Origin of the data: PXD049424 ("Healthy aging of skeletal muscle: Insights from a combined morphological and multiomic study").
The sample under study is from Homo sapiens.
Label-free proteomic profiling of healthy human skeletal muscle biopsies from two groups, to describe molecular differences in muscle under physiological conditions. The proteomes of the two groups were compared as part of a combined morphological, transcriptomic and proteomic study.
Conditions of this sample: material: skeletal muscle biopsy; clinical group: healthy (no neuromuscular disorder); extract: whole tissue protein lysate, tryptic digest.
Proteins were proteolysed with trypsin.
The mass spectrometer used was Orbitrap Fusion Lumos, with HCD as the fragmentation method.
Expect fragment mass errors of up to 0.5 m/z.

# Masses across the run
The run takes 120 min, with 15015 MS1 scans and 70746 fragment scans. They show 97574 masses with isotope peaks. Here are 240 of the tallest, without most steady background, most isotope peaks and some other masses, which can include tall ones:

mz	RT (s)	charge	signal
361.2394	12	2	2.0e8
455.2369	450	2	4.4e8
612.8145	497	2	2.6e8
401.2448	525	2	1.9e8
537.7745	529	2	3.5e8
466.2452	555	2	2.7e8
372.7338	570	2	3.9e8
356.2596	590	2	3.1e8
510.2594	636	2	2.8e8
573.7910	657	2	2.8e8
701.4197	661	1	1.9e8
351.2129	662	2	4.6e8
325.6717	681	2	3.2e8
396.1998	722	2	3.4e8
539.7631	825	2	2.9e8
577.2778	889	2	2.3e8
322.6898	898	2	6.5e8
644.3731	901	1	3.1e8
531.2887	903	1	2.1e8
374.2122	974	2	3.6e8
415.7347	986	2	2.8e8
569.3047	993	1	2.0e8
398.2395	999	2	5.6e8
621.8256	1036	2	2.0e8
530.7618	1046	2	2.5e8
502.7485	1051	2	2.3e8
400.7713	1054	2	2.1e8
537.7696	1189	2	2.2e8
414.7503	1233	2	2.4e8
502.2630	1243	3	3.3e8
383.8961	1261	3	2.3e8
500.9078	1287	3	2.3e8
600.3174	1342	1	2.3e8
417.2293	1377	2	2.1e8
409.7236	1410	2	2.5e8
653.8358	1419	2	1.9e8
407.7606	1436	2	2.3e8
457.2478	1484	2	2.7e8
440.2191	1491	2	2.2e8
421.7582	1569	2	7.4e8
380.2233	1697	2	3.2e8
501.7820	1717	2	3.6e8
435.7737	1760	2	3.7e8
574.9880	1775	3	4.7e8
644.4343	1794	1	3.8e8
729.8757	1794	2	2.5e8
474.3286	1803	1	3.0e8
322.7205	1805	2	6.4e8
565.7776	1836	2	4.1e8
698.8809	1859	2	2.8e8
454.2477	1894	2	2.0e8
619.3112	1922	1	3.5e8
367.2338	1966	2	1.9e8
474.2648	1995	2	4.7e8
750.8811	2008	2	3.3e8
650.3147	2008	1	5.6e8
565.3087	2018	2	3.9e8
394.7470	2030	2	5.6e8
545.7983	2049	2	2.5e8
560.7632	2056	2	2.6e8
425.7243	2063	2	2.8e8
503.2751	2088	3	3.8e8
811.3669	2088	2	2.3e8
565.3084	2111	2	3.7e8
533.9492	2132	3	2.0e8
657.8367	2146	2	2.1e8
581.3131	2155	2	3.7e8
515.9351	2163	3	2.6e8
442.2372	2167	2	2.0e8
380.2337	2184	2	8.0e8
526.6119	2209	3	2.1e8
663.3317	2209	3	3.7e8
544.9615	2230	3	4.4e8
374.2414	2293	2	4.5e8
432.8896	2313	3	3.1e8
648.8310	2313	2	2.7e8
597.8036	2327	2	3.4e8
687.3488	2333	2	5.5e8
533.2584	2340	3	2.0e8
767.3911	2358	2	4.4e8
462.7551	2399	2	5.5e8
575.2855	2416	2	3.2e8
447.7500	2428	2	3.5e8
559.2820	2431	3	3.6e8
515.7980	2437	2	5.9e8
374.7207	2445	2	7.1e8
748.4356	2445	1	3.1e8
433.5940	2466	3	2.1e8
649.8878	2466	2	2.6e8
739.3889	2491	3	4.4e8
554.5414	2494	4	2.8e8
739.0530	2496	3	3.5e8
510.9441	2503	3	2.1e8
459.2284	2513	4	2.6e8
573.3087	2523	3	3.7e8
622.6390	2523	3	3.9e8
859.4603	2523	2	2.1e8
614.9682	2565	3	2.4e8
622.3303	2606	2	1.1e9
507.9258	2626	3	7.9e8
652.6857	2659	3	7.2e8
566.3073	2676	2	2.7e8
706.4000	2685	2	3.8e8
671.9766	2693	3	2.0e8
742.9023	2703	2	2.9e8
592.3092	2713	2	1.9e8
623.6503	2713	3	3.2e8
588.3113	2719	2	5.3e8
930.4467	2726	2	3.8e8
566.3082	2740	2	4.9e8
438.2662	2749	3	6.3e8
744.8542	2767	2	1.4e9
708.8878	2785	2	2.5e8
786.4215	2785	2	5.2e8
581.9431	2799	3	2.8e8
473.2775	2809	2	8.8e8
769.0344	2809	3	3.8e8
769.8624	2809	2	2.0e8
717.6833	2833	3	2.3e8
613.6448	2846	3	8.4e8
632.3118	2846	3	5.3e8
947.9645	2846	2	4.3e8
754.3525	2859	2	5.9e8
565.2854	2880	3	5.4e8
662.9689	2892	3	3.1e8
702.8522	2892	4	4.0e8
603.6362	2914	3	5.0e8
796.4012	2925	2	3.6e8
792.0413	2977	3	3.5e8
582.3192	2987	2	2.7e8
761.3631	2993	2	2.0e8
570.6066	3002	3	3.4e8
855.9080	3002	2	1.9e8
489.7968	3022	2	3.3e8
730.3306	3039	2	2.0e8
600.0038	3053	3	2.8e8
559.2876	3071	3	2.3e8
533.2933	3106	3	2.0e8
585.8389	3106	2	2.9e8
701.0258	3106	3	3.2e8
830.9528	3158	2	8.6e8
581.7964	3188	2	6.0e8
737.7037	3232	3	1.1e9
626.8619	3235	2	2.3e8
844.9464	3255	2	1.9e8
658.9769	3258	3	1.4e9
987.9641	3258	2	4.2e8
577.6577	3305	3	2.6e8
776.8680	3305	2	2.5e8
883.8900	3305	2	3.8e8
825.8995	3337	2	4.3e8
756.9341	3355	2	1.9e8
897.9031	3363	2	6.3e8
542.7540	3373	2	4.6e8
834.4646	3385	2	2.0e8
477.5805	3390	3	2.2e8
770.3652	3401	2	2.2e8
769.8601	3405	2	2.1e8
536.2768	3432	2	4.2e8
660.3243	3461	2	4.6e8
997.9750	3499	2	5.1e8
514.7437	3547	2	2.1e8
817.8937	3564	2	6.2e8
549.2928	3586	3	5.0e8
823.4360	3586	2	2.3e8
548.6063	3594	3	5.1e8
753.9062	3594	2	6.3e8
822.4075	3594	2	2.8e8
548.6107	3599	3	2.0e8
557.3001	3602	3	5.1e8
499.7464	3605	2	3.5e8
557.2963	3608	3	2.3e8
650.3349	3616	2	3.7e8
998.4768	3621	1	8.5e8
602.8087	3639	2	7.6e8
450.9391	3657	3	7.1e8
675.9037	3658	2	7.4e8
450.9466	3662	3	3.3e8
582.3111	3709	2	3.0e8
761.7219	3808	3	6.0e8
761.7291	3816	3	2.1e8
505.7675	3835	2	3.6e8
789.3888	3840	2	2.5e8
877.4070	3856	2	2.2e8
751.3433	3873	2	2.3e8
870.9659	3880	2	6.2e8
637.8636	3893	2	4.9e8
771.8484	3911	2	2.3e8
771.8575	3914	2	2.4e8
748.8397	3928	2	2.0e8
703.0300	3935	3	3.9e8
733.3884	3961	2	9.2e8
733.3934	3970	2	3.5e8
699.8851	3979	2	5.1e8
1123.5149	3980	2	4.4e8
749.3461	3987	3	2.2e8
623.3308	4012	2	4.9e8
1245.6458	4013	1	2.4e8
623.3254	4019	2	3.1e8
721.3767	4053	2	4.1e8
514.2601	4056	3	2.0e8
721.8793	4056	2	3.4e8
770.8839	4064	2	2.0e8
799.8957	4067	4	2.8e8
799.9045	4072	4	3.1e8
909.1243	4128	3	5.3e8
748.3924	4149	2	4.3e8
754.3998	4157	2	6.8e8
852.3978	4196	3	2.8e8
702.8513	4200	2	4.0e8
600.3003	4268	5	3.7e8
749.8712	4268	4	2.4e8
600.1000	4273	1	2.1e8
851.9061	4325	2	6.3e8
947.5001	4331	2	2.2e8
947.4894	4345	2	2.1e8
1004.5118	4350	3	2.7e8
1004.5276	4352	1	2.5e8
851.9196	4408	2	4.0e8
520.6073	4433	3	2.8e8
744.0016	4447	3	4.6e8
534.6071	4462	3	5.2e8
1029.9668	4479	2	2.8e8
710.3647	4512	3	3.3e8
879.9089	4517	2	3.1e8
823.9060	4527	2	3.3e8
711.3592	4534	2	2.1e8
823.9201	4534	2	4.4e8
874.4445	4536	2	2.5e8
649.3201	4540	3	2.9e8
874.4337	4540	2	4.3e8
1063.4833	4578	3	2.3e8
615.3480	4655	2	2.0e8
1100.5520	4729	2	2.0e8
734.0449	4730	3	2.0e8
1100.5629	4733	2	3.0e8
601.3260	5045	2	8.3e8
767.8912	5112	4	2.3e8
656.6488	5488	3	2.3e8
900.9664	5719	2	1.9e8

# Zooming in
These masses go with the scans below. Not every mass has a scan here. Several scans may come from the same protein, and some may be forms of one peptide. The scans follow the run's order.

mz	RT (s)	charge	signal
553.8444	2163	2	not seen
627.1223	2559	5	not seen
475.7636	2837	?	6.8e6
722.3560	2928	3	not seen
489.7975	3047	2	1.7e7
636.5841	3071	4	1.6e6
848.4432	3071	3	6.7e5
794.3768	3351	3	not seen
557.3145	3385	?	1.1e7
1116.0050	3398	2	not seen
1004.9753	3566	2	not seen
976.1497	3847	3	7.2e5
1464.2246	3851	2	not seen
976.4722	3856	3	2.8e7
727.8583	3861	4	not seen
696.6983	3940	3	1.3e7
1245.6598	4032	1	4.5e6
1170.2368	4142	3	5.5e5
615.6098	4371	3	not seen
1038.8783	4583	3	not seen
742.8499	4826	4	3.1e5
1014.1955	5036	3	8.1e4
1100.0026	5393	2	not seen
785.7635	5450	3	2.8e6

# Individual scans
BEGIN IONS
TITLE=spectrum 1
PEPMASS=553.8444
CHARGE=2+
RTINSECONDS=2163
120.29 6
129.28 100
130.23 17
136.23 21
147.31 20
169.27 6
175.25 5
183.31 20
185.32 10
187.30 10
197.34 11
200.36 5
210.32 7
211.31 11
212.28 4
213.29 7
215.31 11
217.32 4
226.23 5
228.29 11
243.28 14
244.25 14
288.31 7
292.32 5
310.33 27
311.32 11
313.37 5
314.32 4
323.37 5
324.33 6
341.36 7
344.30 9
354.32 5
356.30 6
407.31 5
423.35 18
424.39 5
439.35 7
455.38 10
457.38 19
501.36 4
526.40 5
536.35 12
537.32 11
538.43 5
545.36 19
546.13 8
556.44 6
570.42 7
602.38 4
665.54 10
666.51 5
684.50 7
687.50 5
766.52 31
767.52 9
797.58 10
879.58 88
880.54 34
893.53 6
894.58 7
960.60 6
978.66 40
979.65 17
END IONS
What each peak is:
129.28 y1-H2O
136.23 Imm-Y
147.31 y1
200.36 a2
210.32 b2-H2O
211.31 b2-NH3
228.29 b2
292.32 y2-H2O
310.33 y2
313.37 a3
323.37 b3-H2O
324.33 b3-NH3
341.36 b3
423.35 y3
665.54 y5
684.50 b6
766.52 y6
767.52 y6 isotope
797.58 b7
879.58 y7
880.54 y7 isotope
978.66 y8
979.65 y8 isotope
Suggested sequence: KVLTLELYK (prob. 0.99)
Source protein: Creatine kinase M-type (CKM, P06732)

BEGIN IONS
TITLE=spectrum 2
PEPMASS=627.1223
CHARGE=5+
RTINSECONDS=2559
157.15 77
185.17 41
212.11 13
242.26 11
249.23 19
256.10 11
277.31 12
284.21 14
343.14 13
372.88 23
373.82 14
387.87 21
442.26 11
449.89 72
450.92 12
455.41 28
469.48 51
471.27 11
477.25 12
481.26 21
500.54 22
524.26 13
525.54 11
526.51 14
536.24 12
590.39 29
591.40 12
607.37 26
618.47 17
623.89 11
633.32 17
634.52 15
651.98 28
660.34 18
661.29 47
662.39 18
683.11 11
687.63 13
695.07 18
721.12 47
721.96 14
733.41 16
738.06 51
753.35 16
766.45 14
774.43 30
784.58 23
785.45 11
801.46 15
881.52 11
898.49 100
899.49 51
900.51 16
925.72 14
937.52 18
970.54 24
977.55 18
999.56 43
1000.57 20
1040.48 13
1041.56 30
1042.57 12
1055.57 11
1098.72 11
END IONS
What each peak is:
157.15 a2
185.17 b2
372.88 y6++
387.87 b7++
449.89 y8++
469.48 b8++
524.26 b5
536.24 y4
590.39 b10++ or y5-NH3
607.37 y5
623.89 p-H2O^5
661.29 b6
662.39 b6 isotope
695.07 y19+++
721.12 y13++
774.43 b7
801.46 y7
898.49 y8
899.49 y8 isotope
937.52 b8
999.56 y9
1000.57 y9 isotope
1041.56 y19++
Suggested sequence: ALSDHHIYLEGTLLKPNMVTPGHAC[+57.0215]TQK (prob. 0.99)
Source protein: Fructose-bisphosphate aldolase A (ALDOA, P04075)

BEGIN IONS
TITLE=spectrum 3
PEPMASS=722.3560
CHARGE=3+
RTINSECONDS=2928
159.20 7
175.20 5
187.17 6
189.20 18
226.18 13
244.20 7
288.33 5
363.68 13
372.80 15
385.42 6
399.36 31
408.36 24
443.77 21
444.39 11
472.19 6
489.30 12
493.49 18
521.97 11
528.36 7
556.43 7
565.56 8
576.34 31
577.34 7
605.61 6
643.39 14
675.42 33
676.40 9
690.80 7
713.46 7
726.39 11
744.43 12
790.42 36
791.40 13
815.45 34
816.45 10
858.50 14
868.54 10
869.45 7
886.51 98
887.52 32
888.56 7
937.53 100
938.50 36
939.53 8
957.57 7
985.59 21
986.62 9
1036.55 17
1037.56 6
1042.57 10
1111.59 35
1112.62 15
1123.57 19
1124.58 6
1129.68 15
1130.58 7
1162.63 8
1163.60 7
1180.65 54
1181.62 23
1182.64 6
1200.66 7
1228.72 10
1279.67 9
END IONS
What each peak is:
189.20 y1
372.80 b8++
408.36 b9++
443.77 b10++
472.19 y4-NH3
489.30 y4
493.49 b11++
521.97 b12++
528.36 b6
556.43 b13-H2O++
565.56 b13++
576.34 y5
577.34 y5 isotope
643.39 b7
675.42 y6
676.40 y6 isotope
726.39 b8-H2O
744.43 b8
790.42 y7
791.40 y7 isotope
815.45 b9
816.45 b9 isotope
858.50 a10
868.54 b10-H2O
886.51 b10
887.52 b10 isotope
937.53 y8
938.50 y8 isotope
985.59 b11
986.62 b11 isotope
1036.55 y9
1037.56 y9 isotope
1042.57 b12
1111.59 b13-H2O
1112.62 b13-H2O isotope
1123.57 y10
1124.58 y10 isotope
1129.68 b13
1130.58 b13 isotope
1162.63 y11-H2O
1180.65 y11
1181.62 y11 isotope
1228.72 b14
1279.67 y12
Suggested sequence: RGTGGVDTAAVGSVFDVSNADR[+14.0157] (prob. 0.60); else RGTGGVDTAAVGSVFDVSNAD[+14.0157]R (prob. 0.30)
The peaks do not settle the modification site.
Source protein: Creatine kinase M-type (CKM, P06732)

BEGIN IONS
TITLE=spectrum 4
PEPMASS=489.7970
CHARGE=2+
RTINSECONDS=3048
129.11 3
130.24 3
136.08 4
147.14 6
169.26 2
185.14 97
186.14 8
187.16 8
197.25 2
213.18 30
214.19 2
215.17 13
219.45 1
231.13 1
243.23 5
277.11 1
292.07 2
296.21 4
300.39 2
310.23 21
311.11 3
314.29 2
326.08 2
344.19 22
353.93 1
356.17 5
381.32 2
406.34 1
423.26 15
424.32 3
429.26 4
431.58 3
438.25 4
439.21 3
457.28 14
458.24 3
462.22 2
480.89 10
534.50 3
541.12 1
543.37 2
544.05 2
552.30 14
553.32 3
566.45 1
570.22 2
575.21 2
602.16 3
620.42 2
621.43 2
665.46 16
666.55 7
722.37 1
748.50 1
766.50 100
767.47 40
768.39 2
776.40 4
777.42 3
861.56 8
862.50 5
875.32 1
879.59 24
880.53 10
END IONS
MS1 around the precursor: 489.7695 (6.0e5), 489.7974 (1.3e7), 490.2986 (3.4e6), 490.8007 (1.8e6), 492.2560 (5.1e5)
Against scan 1, this peptide measures about 128.09 Da lighter. Shared peaks include scan 1's y1, y2, y3, y5, y6 and y7. Moved by the same mass: scan 1's b3 to 213.18 (b2 here).
What each peak is:
129.11 y1-H2O
136.08 Imm-Y
147.14 y1
185.14 a2
213.18 b2
296.21 b3-H2O
310.23 y2
314.29 b3
423.26 y3
424.32 y3 isotope
480.89 p-H2O++
552.30 y4
553.32 y4 isotope
665.46 y5
666.55 y5 isotope
766.50 y6
767.47 y6 isotope
861.56 y7-H2O
879.59 y7
880.53 y7 isotope
Suggested sequence: VLTLELYK (prob. 0.99)
Source protein: Creatine kinase M-type (CKM, P06732)

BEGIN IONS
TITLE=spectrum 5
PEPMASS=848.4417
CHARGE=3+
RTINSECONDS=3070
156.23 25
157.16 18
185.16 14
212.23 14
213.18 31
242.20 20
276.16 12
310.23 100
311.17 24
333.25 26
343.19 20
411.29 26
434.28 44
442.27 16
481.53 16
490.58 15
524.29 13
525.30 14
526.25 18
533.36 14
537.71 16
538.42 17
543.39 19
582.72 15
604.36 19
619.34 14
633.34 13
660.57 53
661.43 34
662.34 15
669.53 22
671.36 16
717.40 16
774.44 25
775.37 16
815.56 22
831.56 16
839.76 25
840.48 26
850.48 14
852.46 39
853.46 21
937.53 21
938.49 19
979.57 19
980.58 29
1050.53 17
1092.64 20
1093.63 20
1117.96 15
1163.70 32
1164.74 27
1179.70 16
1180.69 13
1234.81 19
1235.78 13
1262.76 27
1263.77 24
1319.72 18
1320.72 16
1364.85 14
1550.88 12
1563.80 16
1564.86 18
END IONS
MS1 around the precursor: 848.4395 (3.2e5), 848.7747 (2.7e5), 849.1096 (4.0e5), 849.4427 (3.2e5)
Relative to scan 2, the neutral mass is about 588.27 Da lighter. The peaks in common include scan 2's b2, b5, b7 and b8. Moved by the same mass: scan 2's y7 to 213.18 (y2 here), y8 to 310.23 (y3 here), y9 to 411.29 (y4 here).
What each peak is:
156.23 y1
185.16 b2
213.18 y2
310.23 y3
411.29 y4
524.29 b5
633.34 a6
660.57 b12-H2O++
669.53 b12++
774.44 b7
852.46 y8
853.46 y8 isotope
937.53 b8
980.58 y9
1050.53 b9
1093.63 y10
1117.96 b20++
1179.70 b10
1180.69 b10 isotope
1319.72 b12-H2O
1320.72 b12-H2O isotope
1364.85 y13
1563.80 b14
1564.86 b14 isotope
Suggested sequence: ALSDHHIYLEGTLLKPNMVTPGH (prob. 0.99)
Source protein: Fructose-bisphosphate aldolase A (ALDOA, P04075)

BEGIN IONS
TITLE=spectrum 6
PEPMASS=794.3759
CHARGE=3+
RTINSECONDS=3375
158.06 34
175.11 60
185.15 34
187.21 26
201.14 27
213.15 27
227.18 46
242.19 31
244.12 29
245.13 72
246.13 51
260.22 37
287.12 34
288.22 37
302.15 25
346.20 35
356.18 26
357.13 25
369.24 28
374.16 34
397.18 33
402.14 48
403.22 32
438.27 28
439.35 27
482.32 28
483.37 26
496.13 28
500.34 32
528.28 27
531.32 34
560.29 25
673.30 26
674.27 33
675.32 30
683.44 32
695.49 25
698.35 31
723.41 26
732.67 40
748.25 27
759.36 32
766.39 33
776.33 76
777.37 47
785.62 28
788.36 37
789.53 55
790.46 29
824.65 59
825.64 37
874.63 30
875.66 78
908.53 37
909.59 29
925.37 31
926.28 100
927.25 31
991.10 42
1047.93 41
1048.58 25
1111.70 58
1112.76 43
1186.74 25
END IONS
What each peak is:
175.11 y1
288.22 y2
302.15 b2
402.14 y10+++
438.27 b7++
496.13 b8++
732.67 y19+++
788.36 p-H2O+++
875.66 y15++
925.37 b16++
1047.93 b18++
Suggested sequence: WDGLC[+57.0215]SRDSTTRETALEN[+0.9840]IR (prob. 0.55); else WDGLC[+57.0215]SRDSTTRETALENIR isolated at M+1 (prob. 0.10)
Either deamidation, or the instrument picked a heavier isotope.
Source protein: Isoform T1 of Sestrin-1 (SESN1, Q9Y6P5-2), if the peptide is right

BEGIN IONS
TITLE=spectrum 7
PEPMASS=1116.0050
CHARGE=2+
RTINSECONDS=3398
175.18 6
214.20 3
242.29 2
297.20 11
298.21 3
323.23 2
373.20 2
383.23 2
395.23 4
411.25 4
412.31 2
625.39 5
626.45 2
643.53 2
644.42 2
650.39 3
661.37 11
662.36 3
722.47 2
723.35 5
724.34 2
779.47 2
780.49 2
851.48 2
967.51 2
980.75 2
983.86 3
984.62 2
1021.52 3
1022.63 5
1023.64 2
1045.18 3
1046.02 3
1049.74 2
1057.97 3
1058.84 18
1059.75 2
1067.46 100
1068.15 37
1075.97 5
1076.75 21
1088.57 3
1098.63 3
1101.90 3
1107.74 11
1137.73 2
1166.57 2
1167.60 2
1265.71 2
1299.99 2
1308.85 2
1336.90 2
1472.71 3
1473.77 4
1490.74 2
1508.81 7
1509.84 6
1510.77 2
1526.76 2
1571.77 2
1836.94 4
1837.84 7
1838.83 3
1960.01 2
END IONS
What each peak is:
175.18 y1
214.20 b2
297.20 b3-H3PO4
395.23 b3
411.25 b5-H3PO4
625.39 b7-H3PO4
626.45 b7-H3PO4 isotope
661.37 y6
662.36 y6 isotope
723.35 b7
724.34 b7 isotope
967.51 b11-H3PO4
1022.63 y9
1023.64 y9 isotope
1067.46 p-H3PO4++
1166.57 y11
1167.60 y11 isotope
1265.71 y12
1308.85 b14
1472.71 b16-H3PO4
1490.74 y15-H2O
1508.81 y15
1509.84 y15 isotope
1571.77 b17-H3PO4
1836.94 y19
Suggested sequence: RGT[+79.9663]GGVDTAAVGSVFDVSNADR (prob. 0.98)
Source protein: Creatine kinase M-type (CKM, P06732)

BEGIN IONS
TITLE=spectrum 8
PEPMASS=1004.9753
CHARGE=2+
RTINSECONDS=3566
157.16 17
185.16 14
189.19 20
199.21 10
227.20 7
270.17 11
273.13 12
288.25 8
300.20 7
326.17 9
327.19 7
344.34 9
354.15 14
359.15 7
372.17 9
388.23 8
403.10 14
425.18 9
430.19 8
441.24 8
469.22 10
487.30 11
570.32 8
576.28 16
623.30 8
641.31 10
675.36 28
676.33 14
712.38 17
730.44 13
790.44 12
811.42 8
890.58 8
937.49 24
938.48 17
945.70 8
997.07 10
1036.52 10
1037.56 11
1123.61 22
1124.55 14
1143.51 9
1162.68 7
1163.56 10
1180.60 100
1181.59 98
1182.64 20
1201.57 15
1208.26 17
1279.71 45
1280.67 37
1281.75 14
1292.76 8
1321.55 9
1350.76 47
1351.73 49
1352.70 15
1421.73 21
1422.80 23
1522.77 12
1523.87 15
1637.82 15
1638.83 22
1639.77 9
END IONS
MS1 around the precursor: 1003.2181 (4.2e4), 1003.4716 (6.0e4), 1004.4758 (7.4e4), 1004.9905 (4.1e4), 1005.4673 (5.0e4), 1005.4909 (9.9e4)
What each peak is:
189.19 y1
273.13 b4
354.15 b5-H2O
372.17 b5
469.22 b6-H2O
487.30 b6
570.32 b7-H2O
576.28 y5
641.31 b8-H2O
675.36 y6
676.33 y6 isotope
712.38 b9-H2O
730.44 b9
790.44 y7
811.42 b10-H2O
937.49 y8
938.48 y8 isotope
1036.52 y9
1123.61 y10
1124.55 y10 isotope
1162.68 y11-H2O
1163.56 y11-NH3
1180.60 y11
1201.57 b14-H2O
1279.71 y12
1280.67 y12 isotope
1350.76 y13
1351.73 y13 isotope
1421.73 y14
1422.80 y14 isotope
1522.77 y15
1637.82 y16
Suggested sequence: GTGGVDTAAVGSVFDVSNADR[+14.0157] (prob. 0.85)
Source protein: Creatine kinase M-type (CKM, P06732)

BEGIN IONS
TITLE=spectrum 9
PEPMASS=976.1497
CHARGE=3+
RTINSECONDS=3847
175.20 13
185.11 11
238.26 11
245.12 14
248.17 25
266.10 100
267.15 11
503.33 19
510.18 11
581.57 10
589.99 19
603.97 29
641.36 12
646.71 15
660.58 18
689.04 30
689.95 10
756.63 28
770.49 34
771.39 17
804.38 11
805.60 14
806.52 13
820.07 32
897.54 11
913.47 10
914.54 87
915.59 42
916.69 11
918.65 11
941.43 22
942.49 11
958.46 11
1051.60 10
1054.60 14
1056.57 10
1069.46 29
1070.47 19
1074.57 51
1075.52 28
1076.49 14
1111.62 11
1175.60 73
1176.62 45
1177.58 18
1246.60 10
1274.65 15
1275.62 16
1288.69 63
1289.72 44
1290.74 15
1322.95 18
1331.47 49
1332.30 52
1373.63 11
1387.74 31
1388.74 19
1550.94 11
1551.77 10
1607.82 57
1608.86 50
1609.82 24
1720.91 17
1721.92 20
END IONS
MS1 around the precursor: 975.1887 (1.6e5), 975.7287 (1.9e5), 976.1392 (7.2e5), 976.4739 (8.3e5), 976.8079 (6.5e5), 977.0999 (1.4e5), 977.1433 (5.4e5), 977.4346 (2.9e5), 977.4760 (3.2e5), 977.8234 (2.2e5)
What each peak is:
175.20 y1
248.17 b3-H2O
266.10 b3
503.33 y5
510.18 b5
603.97 b10++
641.36 b6
660.58 b11++
689.04 b12++
770.49 b13++
804.38 y15++
820.07 b14++
897.54 y9-NH3
913.47 a8
914.54 y9
915.59 y9 isotope
941.43 b8
942.49 b8 isotope
1056.57 y10-H2O
1069.46 b9
1070.47 b9 isotope
1074.57 y10
1075.52 y10 isotope
1175.60 y11
1176.62 y11 isotope
1288.69 y12
1289.72 y12 isotope
1331.47 y23++
1387.74 y13
1388.74 y13 isotope
1550.94 y14
1551.77 y14 isotope
1607.82 y15
1608.86 y15 isotope
1720.91 y16
1721.92 y16 isotope
Suggested sequence: AGHPFMWNQHLGYVLTC[+57.0215]PSNLGTGLR (prob. 0.99)
Source protein: Creatine kinase M-type (CKM, P06732)

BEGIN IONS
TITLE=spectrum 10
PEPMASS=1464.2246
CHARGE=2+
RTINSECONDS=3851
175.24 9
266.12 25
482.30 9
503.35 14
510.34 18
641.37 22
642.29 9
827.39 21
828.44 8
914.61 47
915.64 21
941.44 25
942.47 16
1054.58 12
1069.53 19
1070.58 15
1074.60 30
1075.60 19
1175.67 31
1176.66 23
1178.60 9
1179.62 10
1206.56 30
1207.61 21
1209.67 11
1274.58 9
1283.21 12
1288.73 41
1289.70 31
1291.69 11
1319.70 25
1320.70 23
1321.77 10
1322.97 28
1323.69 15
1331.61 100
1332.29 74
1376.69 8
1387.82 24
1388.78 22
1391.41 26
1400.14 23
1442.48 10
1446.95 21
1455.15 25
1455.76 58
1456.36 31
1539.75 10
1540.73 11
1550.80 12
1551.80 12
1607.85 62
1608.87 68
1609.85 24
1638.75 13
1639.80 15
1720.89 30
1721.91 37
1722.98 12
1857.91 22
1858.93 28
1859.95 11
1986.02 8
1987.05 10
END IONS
What each peak is:
175.24 y1
266.12 b3
482.30 a5
503.35 y5
510.34 b5
641.37 b6
642.29 b6 isotope
827.39 b7
828.44 b7 isotope
914.61 y9
915.64 y9 isotope
941.44 b8
942.47 b8 isotope
1069.53 b9
1070.58 b9 isotope
1074.60 y10
1075.60 y10 isotope
1175.67 y11
1176.66 y11 isotope
1178.60 a10
1206.56 b10
1207.61 b10 isotope
1288.73 y12
1289.70 y12 isotope
1291.69 a11
1319.70 b11
1320.70 b11 isotope
1331.61 y23++
1376.69 b12
1387.82 y13
1388.78 y13 isotope
1539.75 b13
1540.73 b13 isotope
1550.80 y14
1551.80 y14 isotope
1607.85 y15
1608.87 y15 isotope
1638.75 b14
1639.80 b14 isotope
1720.89 y16
1721.91 y16 isotope
1857.91 y17
1858.93 y17 isotope
1986.02 y18
1987.05 y18 isotope
Suggested sequence: AGHPFMWNQHLGYVLTC[+57.0215]PSNLGTGLR isolated at M+1 (prob. 0.85); else AGHPFMWN[+0.9840]QHLGYVLTC[+57.0215]PSNLGTGLR (prob. 0.05)
Either deamidation, or the instrument picked a heavier isotope.
Source protein: Creatine kinase M-type (CKM, P06732)

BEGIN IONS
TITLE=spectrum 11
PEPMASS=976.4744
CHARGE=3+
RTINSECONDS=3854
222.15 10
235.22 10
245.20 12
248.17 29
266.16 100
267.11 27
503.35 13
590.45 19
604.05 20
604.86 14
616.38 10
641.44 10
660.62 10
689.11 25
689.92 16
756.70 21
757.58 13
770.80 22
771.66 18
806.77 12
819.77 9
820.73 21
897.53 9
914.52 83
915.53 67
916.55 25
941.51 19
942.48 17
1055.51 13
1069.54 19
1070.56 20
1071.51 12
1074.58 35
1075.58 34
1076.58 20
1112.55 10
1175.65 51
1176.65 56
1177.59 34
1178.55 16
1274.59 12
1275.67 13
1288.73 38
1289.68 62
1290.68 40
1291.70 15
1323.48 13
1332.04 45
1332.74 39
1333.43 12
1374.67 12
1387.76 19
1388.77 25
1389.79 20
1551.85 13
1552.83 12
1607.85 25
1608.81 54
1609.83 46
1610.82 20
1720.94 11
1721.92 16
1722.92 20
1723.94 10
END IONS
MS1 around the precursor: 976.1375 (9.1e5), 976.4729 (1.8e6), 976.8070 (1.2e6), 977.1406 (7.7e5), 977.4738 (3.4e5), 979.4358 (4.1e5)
Compared with scan 9, this peptide measures about 0.97 Da heavier. The peaks in common include scan 9's y5, y9, y10, y11, y12, y13, y15 and y16.
What each peak is:
248.17 b3-H2O
266.16 b3
503.35 y5
616.38 y6
641.44 b6
770.80 b13++
806.77 y21+++
820.73 b14++
897.53 y9-NH3
914.52 y9
1070.56 b9
1071.51 b9 isotope
1074.58 y10
1175.65 y11
1288.73 y12
1332.04 y23++
1387.76 y13
1607.85 y15
1720.94 y16
Suggested sequence: AGHPFMWN[+0.9840]QHLGYVLTC[+57.0215]PSNLGTGLR (prob. 0.60); else AGHPFMWNQ[+0.9840]HLGYVLTC[+57.0215]PSNLGTGLR (prob. 0.20); else AGHPFMWNQHLGYVLTC[+57.0215]PSN[+0.9840]LGTGLR (prob. 0.15)
The peaks do not settle the modification site.
Source protein: Creatine kinase M-type (CKM, P06732)

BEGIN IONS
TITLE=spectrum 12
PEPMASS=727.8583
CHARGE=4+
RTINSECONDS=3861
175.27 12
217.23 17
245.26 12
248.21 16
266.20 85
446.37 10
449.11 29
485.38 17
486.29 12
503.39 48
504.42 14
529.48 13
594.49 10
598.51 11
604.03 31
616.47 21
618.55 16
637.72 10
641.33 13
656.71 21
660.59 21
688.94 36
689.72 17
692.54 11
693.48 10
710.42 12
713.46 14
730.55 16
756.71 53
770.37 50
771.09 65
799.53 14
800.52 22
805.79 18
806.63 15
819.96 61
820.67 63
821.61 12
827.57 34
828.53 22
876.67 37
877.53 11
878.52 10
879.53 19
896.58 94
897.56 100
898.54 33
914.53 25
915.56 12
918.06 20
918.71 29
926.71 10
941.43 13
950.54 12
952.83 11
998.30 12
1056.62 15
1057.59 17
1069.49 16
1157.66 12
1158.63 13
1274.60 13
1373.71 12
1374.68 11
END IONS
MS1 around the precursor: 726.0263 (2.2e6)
Against scan 9, the neutral mass is about 18.02 Da lighter. The peaks in common include that scan's b9, b10++, b11++, b12++, b13++, b14++, y1 and y5. Shifted by that mass: that scan's y9 to 896.58, y10 to 1056.62, y11 to 1157.66.
What each peak is:
175.27 y1
248.21 b3-H2O
266.20 b3
446.37 y4
449.11 y9++
485.38 y5-H2O
503.39 y5
504.42 y5 isotope
598.51 y6-H2O
604.03 b10++
616.47 y6
618.55 b16+++
641.33 b6
660.59 b11++
688.94 b12++
713.46 y7-NH3
730.55 y7
756.71 y20+++
770.37 b13++
799.53 y8
800.52 y21+++
819.96 b14++
827.57 b7
828.53 b7 isotope
876.67 b15++
879.53 y9-NH3
896.58 y9
918.06 b16-H2O++
941.43 b8
1056.62 y10
1069.49 b9
1157.66 y11
Suggested sequence: AGHPFMWNQHLGYVLTC[+57.0215]PS[-18.0106]NLGTGLR (prob. 0.85)
Source protein: Creatine kinase M-type (CKM, P06732)

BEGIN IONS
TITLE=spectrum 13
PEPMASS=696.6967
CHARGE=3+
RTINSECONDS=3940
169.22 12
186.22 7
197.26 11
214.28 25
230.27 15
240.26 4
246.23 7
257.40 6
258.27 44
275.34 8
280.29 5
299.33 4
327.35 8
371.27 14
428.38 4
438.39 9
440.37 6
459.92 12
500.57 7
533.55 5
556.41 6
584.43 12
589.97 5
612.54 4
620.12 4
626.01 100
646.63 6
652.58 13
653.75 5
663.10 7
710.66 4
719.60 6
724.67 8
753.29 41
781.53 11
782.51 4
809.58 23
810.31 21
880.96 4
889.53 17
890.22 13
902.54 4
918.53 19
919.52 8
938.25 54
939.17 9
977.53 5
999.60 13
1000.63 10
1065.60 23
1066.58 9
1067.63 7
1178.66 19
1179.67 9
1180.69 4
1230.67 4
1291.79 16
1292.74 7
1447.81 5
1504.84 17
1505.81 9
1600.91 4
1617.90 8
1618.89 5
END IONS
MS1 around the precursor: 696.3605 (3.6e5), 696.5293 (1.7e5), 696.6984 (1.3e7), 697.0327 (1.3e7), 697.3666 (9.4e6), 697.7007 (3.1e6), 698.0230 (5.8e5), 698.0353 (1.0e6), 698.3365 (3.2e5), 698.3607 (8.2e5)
What each peak is:
186.22 a2
197.26 b2-NH3
214.28 b2
258.27 y2-NH3
275.34 y2
438.39 y3
459.92 y7++
556.41 a5
584.43 b5
589.97 y9++
626.01 y16+++
646.63 y10++
652.58 y5
653.75 y5 isotope
724.67 y12++
753.29 y13++
781.53 y6
782.51 y6 isotope
809.58 y14++
889.53 y15++
918.53 y7
919.52 y7 isotope
938.25 y16++
1065.60 y8
1066.58 y8 isotope
1178.66 y9
1179.67 y9 isotope
1291.79 y10
1292.74 y10 isotope
1447.81 y12
1504.84 y13
1505.81 y13 isotope
1600.91 y14-NH3
1617.90 y14
1618.89 y14 isotope
Suggested sequence: VNPC[+57.0215]IGGVILFHETLYQK (prob. 0.90)
Source protein: Fructose-bisphosphate aldolase A (ALDOA, P04075)

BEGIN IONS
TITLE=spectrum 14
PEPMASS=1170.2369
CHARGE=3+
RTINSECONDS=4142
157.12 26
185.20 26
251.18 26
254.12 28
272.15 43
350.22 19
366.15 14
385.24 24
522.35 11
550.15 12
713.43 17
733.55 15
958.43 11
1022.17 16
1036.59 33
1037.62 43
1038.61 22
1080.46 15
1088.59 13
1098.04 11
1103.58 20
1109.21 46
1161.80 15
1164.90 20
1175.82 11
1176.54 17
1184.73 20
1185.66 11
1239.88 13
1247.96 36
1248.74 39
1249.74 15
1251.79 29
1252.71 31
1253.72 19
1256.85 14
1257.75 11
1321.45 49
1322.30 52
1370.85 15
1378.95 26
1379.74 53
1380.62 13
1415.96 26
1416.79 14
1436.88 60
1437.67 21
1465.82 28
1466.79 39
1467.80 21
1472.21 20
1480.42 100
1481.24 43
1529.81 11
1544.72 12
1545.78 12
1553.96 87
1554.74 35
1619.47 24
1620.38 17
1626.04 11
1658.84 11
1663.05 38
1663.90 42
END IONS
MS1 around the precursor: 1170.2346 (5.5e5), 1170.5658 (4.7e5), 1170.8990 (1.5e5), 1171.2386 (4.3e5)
What each peak is: nothing assigned
Suggested sequence: unassigned

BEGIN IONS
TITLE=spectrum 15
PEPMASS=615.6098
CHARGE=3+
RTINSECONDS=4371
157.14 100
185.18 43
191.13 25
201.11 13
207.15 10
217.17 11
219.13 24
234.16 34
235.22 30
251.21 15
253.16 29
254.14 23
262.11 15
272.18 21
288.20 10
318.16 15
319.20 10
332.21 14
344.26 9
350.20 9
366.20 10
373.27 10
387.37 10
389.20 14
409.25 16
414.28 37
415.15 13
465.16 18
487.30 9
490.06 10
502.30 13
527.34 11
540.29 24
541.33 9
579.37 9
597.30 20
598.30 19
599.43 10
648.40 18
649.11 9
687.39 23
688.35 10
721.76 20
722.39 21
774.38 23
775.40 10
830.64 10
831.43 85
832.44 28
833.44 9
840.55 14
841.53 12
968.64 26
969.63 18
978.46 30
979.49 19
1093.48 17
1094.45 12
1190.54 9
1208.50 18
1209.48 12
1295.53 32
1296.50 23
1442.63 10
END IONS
What each peak is:
157.14 a2
185.18 b2
253.16 y2
272.18 b3
344.26 y5++
409.25 y3
490.06 y8++
527.34 b10-H2O++
540.29 y4
541.33 y4 isotope
648.40 y11++
687.39 y5
688.35 y5 isotope
721.76 y12++
774.38 y6
775.40 y6 isotope
831.43 y7
832.44 y7 isotope
978.46 y8
979.49 y8 isotope
1093.48 y9
1094.45 y9 isotope
1190.54 y10-H2O
1208.50 y10
1209.48 y10 isotope
1295.53 y11
1296.50 y11 isotope
1442.63 y12
Suggested sequence: ALSMFSDDFGSFMRPH (prob. 0.99)
Source protein: Heat shock protein beta-7 (HSPB7, Q9UBY9)

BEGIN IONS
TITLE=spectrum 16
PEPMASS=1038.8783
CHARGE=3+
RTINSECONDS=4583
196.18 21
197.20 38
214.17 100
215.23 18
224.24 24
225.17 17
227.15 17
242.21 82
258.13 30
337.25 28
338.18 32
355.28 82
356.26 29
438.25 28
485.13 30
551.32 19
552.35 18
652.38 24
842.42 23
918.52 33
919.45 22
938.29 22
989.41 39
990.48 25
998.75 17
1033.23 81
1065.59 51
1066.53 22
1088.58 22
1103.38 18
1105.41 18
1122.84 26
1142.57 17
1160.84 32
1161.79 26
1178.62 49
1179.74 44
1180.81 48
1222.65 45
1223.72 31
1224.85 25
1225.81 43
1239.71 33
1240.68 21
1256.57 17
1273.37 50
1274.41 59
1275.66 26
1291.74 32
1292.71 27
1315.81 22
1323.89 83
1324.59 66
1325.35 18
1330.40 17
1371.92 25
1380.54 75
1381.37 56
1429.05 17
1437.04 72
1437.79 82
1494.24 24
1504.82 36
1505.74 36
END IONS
Relative to scan 13, this peptide measures about 1026.54 Da heavier. Recurring here: scan 13's y3, y5, y7, y8, y9, y10, y13 and y16++.
What each peak is:
214.17 a2
224.24 b2-H2O
242.21 b2
337.25 b3-H2O
355.28 b3
356.26 b3 isotope
438.25 y3
551.32 y4
652.38 y5
918.52 y7
919.45 y7 isotope
938.29 y16++
1033.23 p-H2O+++
1065.59 y8
1066.53 y8 isotope
1178.62 y9
1179.74 y9 isotope
1180.81 y20++
1222.65 b11-H2O
1223.72 b11-H2O isotope
1291.74 y10
1292.71 y10 isotope
1324.59 y23++
1330.40 b24-H2O++
1371.92 y24-H2O++
1380.54 y24++
1437.04 y25++
1494.24 y26++
1504.82 y13
1505.74 y13 isotope
Suggested sequence: QLLLTADDRVN[+0.9840]PC[+57.0215]IGGVILFHETLYQK (prob. 0.75)
Source protein: Fructose-bisphosphate aldolase A (ALDOA, P04075), if the peptide is right

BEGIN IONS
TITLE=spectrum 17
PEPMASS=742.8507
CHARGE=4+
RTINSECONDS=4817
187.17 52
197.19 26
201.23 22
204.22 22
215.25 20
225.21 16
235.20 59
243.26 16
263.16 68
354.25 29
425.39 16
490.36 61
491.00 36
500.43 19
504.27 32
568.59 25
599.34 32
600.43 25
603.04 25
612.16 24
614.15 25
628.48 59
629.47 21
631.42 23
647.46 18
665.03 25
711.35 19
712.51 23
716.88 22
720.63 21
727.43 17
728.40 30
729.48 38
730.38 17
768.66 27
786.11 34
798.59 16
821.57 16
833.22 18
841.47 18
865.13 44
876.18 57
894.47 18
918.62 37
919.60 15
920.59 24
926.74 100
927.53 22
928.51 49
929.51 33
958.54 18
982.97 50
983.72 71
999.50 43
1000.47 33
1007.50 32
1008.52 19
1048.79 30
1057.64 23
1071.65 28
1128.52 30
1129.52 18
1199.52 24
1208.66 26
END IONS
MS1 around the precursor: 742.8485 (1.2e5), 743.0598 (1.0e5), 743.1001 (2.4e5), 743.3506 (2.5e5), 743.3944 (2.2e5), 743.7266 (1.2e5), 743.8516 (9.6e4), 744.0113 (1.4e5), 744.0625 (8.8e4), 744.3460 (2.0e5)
What each peak is:
187.17 y2-NH3
204.22 y2
225.21 b2-NH3
500.43 y9++
504.27 b13+++
599.34 y5
665.03 y12++
711.35 y6-NH3
728.40 y6
729.48 y13++
786.11 y14++
841.47 y7
928.51 y8
929.51 y8 isotope
999.50 y9
1000.47 y9 isotope
1128.52 y10
1129.52 y10 isotope
1199.52 y11
1208.66 b10
Suggested sequence: QLDHEKSELQTSLEEAEASLEHEEGK isolated at M+2 (prob. 0.60); else Q[+0.9840]LDHEKSELQTSLEEAEASLEHEEGK isolated at M+1 (prob. 0.25); else QLDHEKSELQ[+0.9840]TSLEEAEASLEHEEGK isolated at M+1 (prob. 0.10)
Either deamidation, or the instrument picked a heavier isotope.
Source protein: Myosin-4 (MYH4, Q9Y623)

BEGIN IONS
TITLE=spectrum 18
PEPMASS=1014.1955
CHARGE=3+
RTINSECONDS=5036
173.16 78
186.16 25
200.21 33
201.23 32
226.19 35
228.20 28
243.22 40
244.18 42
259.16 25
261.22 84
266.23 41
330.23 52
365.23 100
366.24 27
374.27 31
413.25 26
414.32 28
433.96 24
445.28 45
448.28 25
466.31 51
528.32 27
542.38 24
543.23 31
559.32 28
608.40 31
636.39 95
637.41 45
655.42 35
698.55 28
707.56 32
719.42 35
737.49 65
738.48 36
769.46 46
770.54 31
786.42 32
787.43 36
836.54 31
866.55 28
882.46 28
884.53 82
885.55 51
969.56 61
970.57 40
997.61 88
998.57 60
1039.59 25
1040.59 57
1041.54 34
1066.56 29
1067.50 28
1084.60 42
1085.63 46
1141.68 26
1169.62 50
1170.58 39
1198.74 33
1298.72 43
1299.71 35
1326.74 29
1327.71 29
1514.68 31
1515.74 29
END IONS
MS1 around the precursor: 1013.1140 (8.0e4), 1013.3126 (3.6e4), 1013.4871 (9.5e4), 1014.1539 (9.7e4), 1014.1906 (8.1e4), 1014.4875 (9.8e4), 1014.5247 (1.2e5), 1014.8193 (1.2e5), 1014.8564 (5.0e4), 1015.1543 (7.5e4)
What each peak is: nothing assigned
Suggested sequence: unknown

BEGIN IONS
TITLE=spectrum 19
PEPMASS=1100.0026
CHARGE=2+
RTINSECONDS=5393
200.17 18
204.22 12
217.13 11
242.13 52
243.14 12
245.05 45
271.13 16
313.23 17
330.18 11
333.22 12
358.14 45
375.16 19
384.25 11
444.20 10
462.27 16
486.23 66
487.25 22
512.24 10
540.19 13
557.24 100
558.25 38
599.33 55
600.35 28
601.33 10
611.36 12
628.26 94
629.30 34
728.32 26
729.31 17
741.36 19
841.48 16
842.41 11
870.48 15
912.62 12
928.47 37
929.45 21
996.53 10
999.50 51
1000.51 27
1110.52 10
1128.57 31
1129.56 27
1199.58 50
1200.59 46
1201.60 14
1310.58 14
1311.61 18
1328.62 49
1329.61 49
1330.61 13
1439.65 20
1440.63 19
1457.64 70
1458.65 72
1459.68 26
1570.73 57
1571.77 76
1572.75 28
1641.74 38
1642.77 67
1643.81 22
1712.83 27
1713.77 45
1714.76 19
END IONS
What each peak is:
204.22 y2
217.13 b2
330.18 b3
333.22 y3
444.20 y4-H2O
462.27 y4
599.33 y5
611.36 b6-H2O
728.32 y6
841.48 y7
842.41 y7 isotope
928.47 y8
929.45 y8 isotope
999.50 y9
1000.51 b9
1110.52 y10-H2O
1128.57 y10
1129.56 y10 isotope
1199.58 y11
1310.58 y12-H2O
1311.61 y12-NH3
1328.62 y12
1329.61 y12 isotope
1439.65 y13-H2O
1457.64 y13
1458.65 y13 isotope
1570.73 y14
Suggested sequence: SELQ[-17.0265]TSLEEAEASLEHEEGK (prob. 0.60)
Source protein: Myosin-4 (MYH4, Q9Y623), if the peptide is right

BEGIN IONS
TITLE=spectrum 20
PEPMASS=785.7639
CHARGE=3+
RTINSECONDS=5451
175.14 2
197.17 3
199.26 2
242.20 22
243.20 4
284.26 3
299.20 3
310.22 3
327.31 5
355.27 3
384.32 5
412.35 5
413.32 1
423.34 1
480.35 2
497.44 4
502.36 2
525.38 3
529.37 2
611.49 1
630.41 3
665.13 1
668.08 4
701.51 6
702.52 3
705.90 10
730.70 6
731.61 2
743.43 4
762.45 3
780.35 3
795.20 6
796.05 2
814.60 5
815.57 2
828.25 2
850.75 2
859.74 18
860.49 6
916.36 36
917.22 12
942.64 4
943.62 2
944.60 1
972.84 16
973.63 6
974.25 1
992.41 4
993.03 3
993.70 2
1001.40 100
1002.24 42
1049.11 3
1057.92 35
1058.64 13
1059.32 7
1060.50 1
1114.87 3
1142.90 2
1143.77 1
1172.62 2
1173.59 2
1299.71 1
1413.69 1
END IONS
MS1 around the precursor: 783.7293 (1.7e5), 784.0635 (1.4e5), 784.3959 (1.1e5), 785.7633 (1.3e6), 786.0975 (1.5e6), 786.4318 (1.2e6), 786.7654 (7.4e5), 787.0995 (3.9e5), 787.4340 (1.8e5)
What each peak is:
175.14 y1
242.20 b3
327.31 a4
355.27 b4
412.35 b5
413.32 b5 isotope
502.36 y4
630.41 y5
701.51 y6
702.52 y6 isotope
814.60 y7
815.57 y7 isotope
828.25 b15++
942.64 y8
943.62 y8 isotope
972.84 y16++
1001.40 y17++
1057.92 y18++
1142.90 y20++
1413.69 b13
Suggested sequence: AGLLGTLEEM[+15.9949]RD[-18.0106]EKLAQLITR (prob. 0.40); else AGLLGT[-18.0106]LEEM[+15.9949]RDEKLAQLITR (prob. 0.15); else AGLLGTLEE[-18.0106]M[+15.9949]RDEKLAQLITR (prob. 0.10); else AGLLGTLEEM[+15.9949]RDE[-18.0106]KLAQLITR (prob. 0.10)
The peaks do not settle the modification site.
Source protein: Myosin-4 (MYH4, Q9Y623), if the peptide is right

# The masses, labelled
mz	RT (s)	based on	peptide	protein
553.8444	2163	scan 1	KVLTLELYK	CKM
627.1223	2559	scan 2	ALSDHHIYLEGTLLKPNMVTPGHAC[+57.0215]TQK	ALDOA
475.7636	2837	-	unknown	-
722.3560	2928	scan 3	RGTGGVDTAAVGSVFDVSNADR[+14.0157] (site uncertain)	CKM
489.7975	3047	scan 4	VLTLELYK	CKM
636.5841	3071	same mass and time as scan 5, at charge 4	ALSDHHIYLEGTLLKPNMVTPGH	ALDOA
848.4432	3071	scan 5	ALSDHHIYLEGTLLKPNMVTPGH	ALDOA
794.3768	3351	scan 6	WDGLC[+57.0215]SRDSTTRETALEN[+0.9840]IR (uncertain)	SESN1, if the peptide is right
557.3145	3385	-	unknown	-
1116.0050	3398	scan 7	RGT[+79.9663]GGVDTAAVGSVFDVSNADR	CKM
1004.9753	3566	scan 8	GTGGVDTAAVGSVFDVSNADR[+14.0157]	CKM
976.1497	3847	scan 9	AGHPFMWNQHLGYVLTC[+57.0215]PSNLGTGLR	CKM
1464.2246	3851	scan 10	AGHPFMWNQHLGYVLTC[+57.0215]PSNLGTGLR isolated at M+1	CKM
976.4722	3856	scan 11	AGHPFMWN[+0.9840]QHLGYVLTC[+57.0215]PSNLGTGLR (site uncertain)	CKM
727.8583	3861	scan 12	AGHPFMWNQHLGYVLTC[+57.0215]PS[-18.0106]NLGTGLR	CKM
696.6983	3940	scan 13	VNPC[+57.0215]IGGVILFHETLYQK	ALDOA
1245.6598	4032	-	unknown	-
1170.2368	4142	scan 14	unknown	-
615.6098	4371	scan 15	ALSMFSDDFGSFMRPH	HSPB7
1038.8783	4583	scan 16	QLLLTADDRVN[+0.9840]PC[+57.0215]IGGVILFHETLYQK (uncertain)	ALDOA, if the peptide is right
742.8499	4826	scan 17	QLDHEKSELQTSLEEAEASLEHEEGK isolated at M+2 (uncertain)	MYH4
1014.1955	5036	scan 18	unknown	-
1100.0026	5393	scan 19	SELQ[-17.0265]TSLEEAEASLEHEEGK (uncertain)	MYH4, if the peptide is right
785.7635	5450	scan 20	AGLLGTLEEM[+15.9949]RD[-18.0106]EKLAQLITR (only a guess)	MYH4, if the peptide is right

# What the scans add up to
- Scans 1, 3, 4, 7, 8, 9, 10, 11 and 12: 5 peptides of Creatine kinase M-type (CKM, P06732). These scans cover residues 32-40, 267-292 and 320-341 of its 381 residues.
- Scans 2, 5 and 13: 3 peptides of Fructose-bisphosphate aldolase A (ALDOA, P04075). These scans cover residues 70-87 and 216-243 of its 364 residues. Scan 16 may belong here too.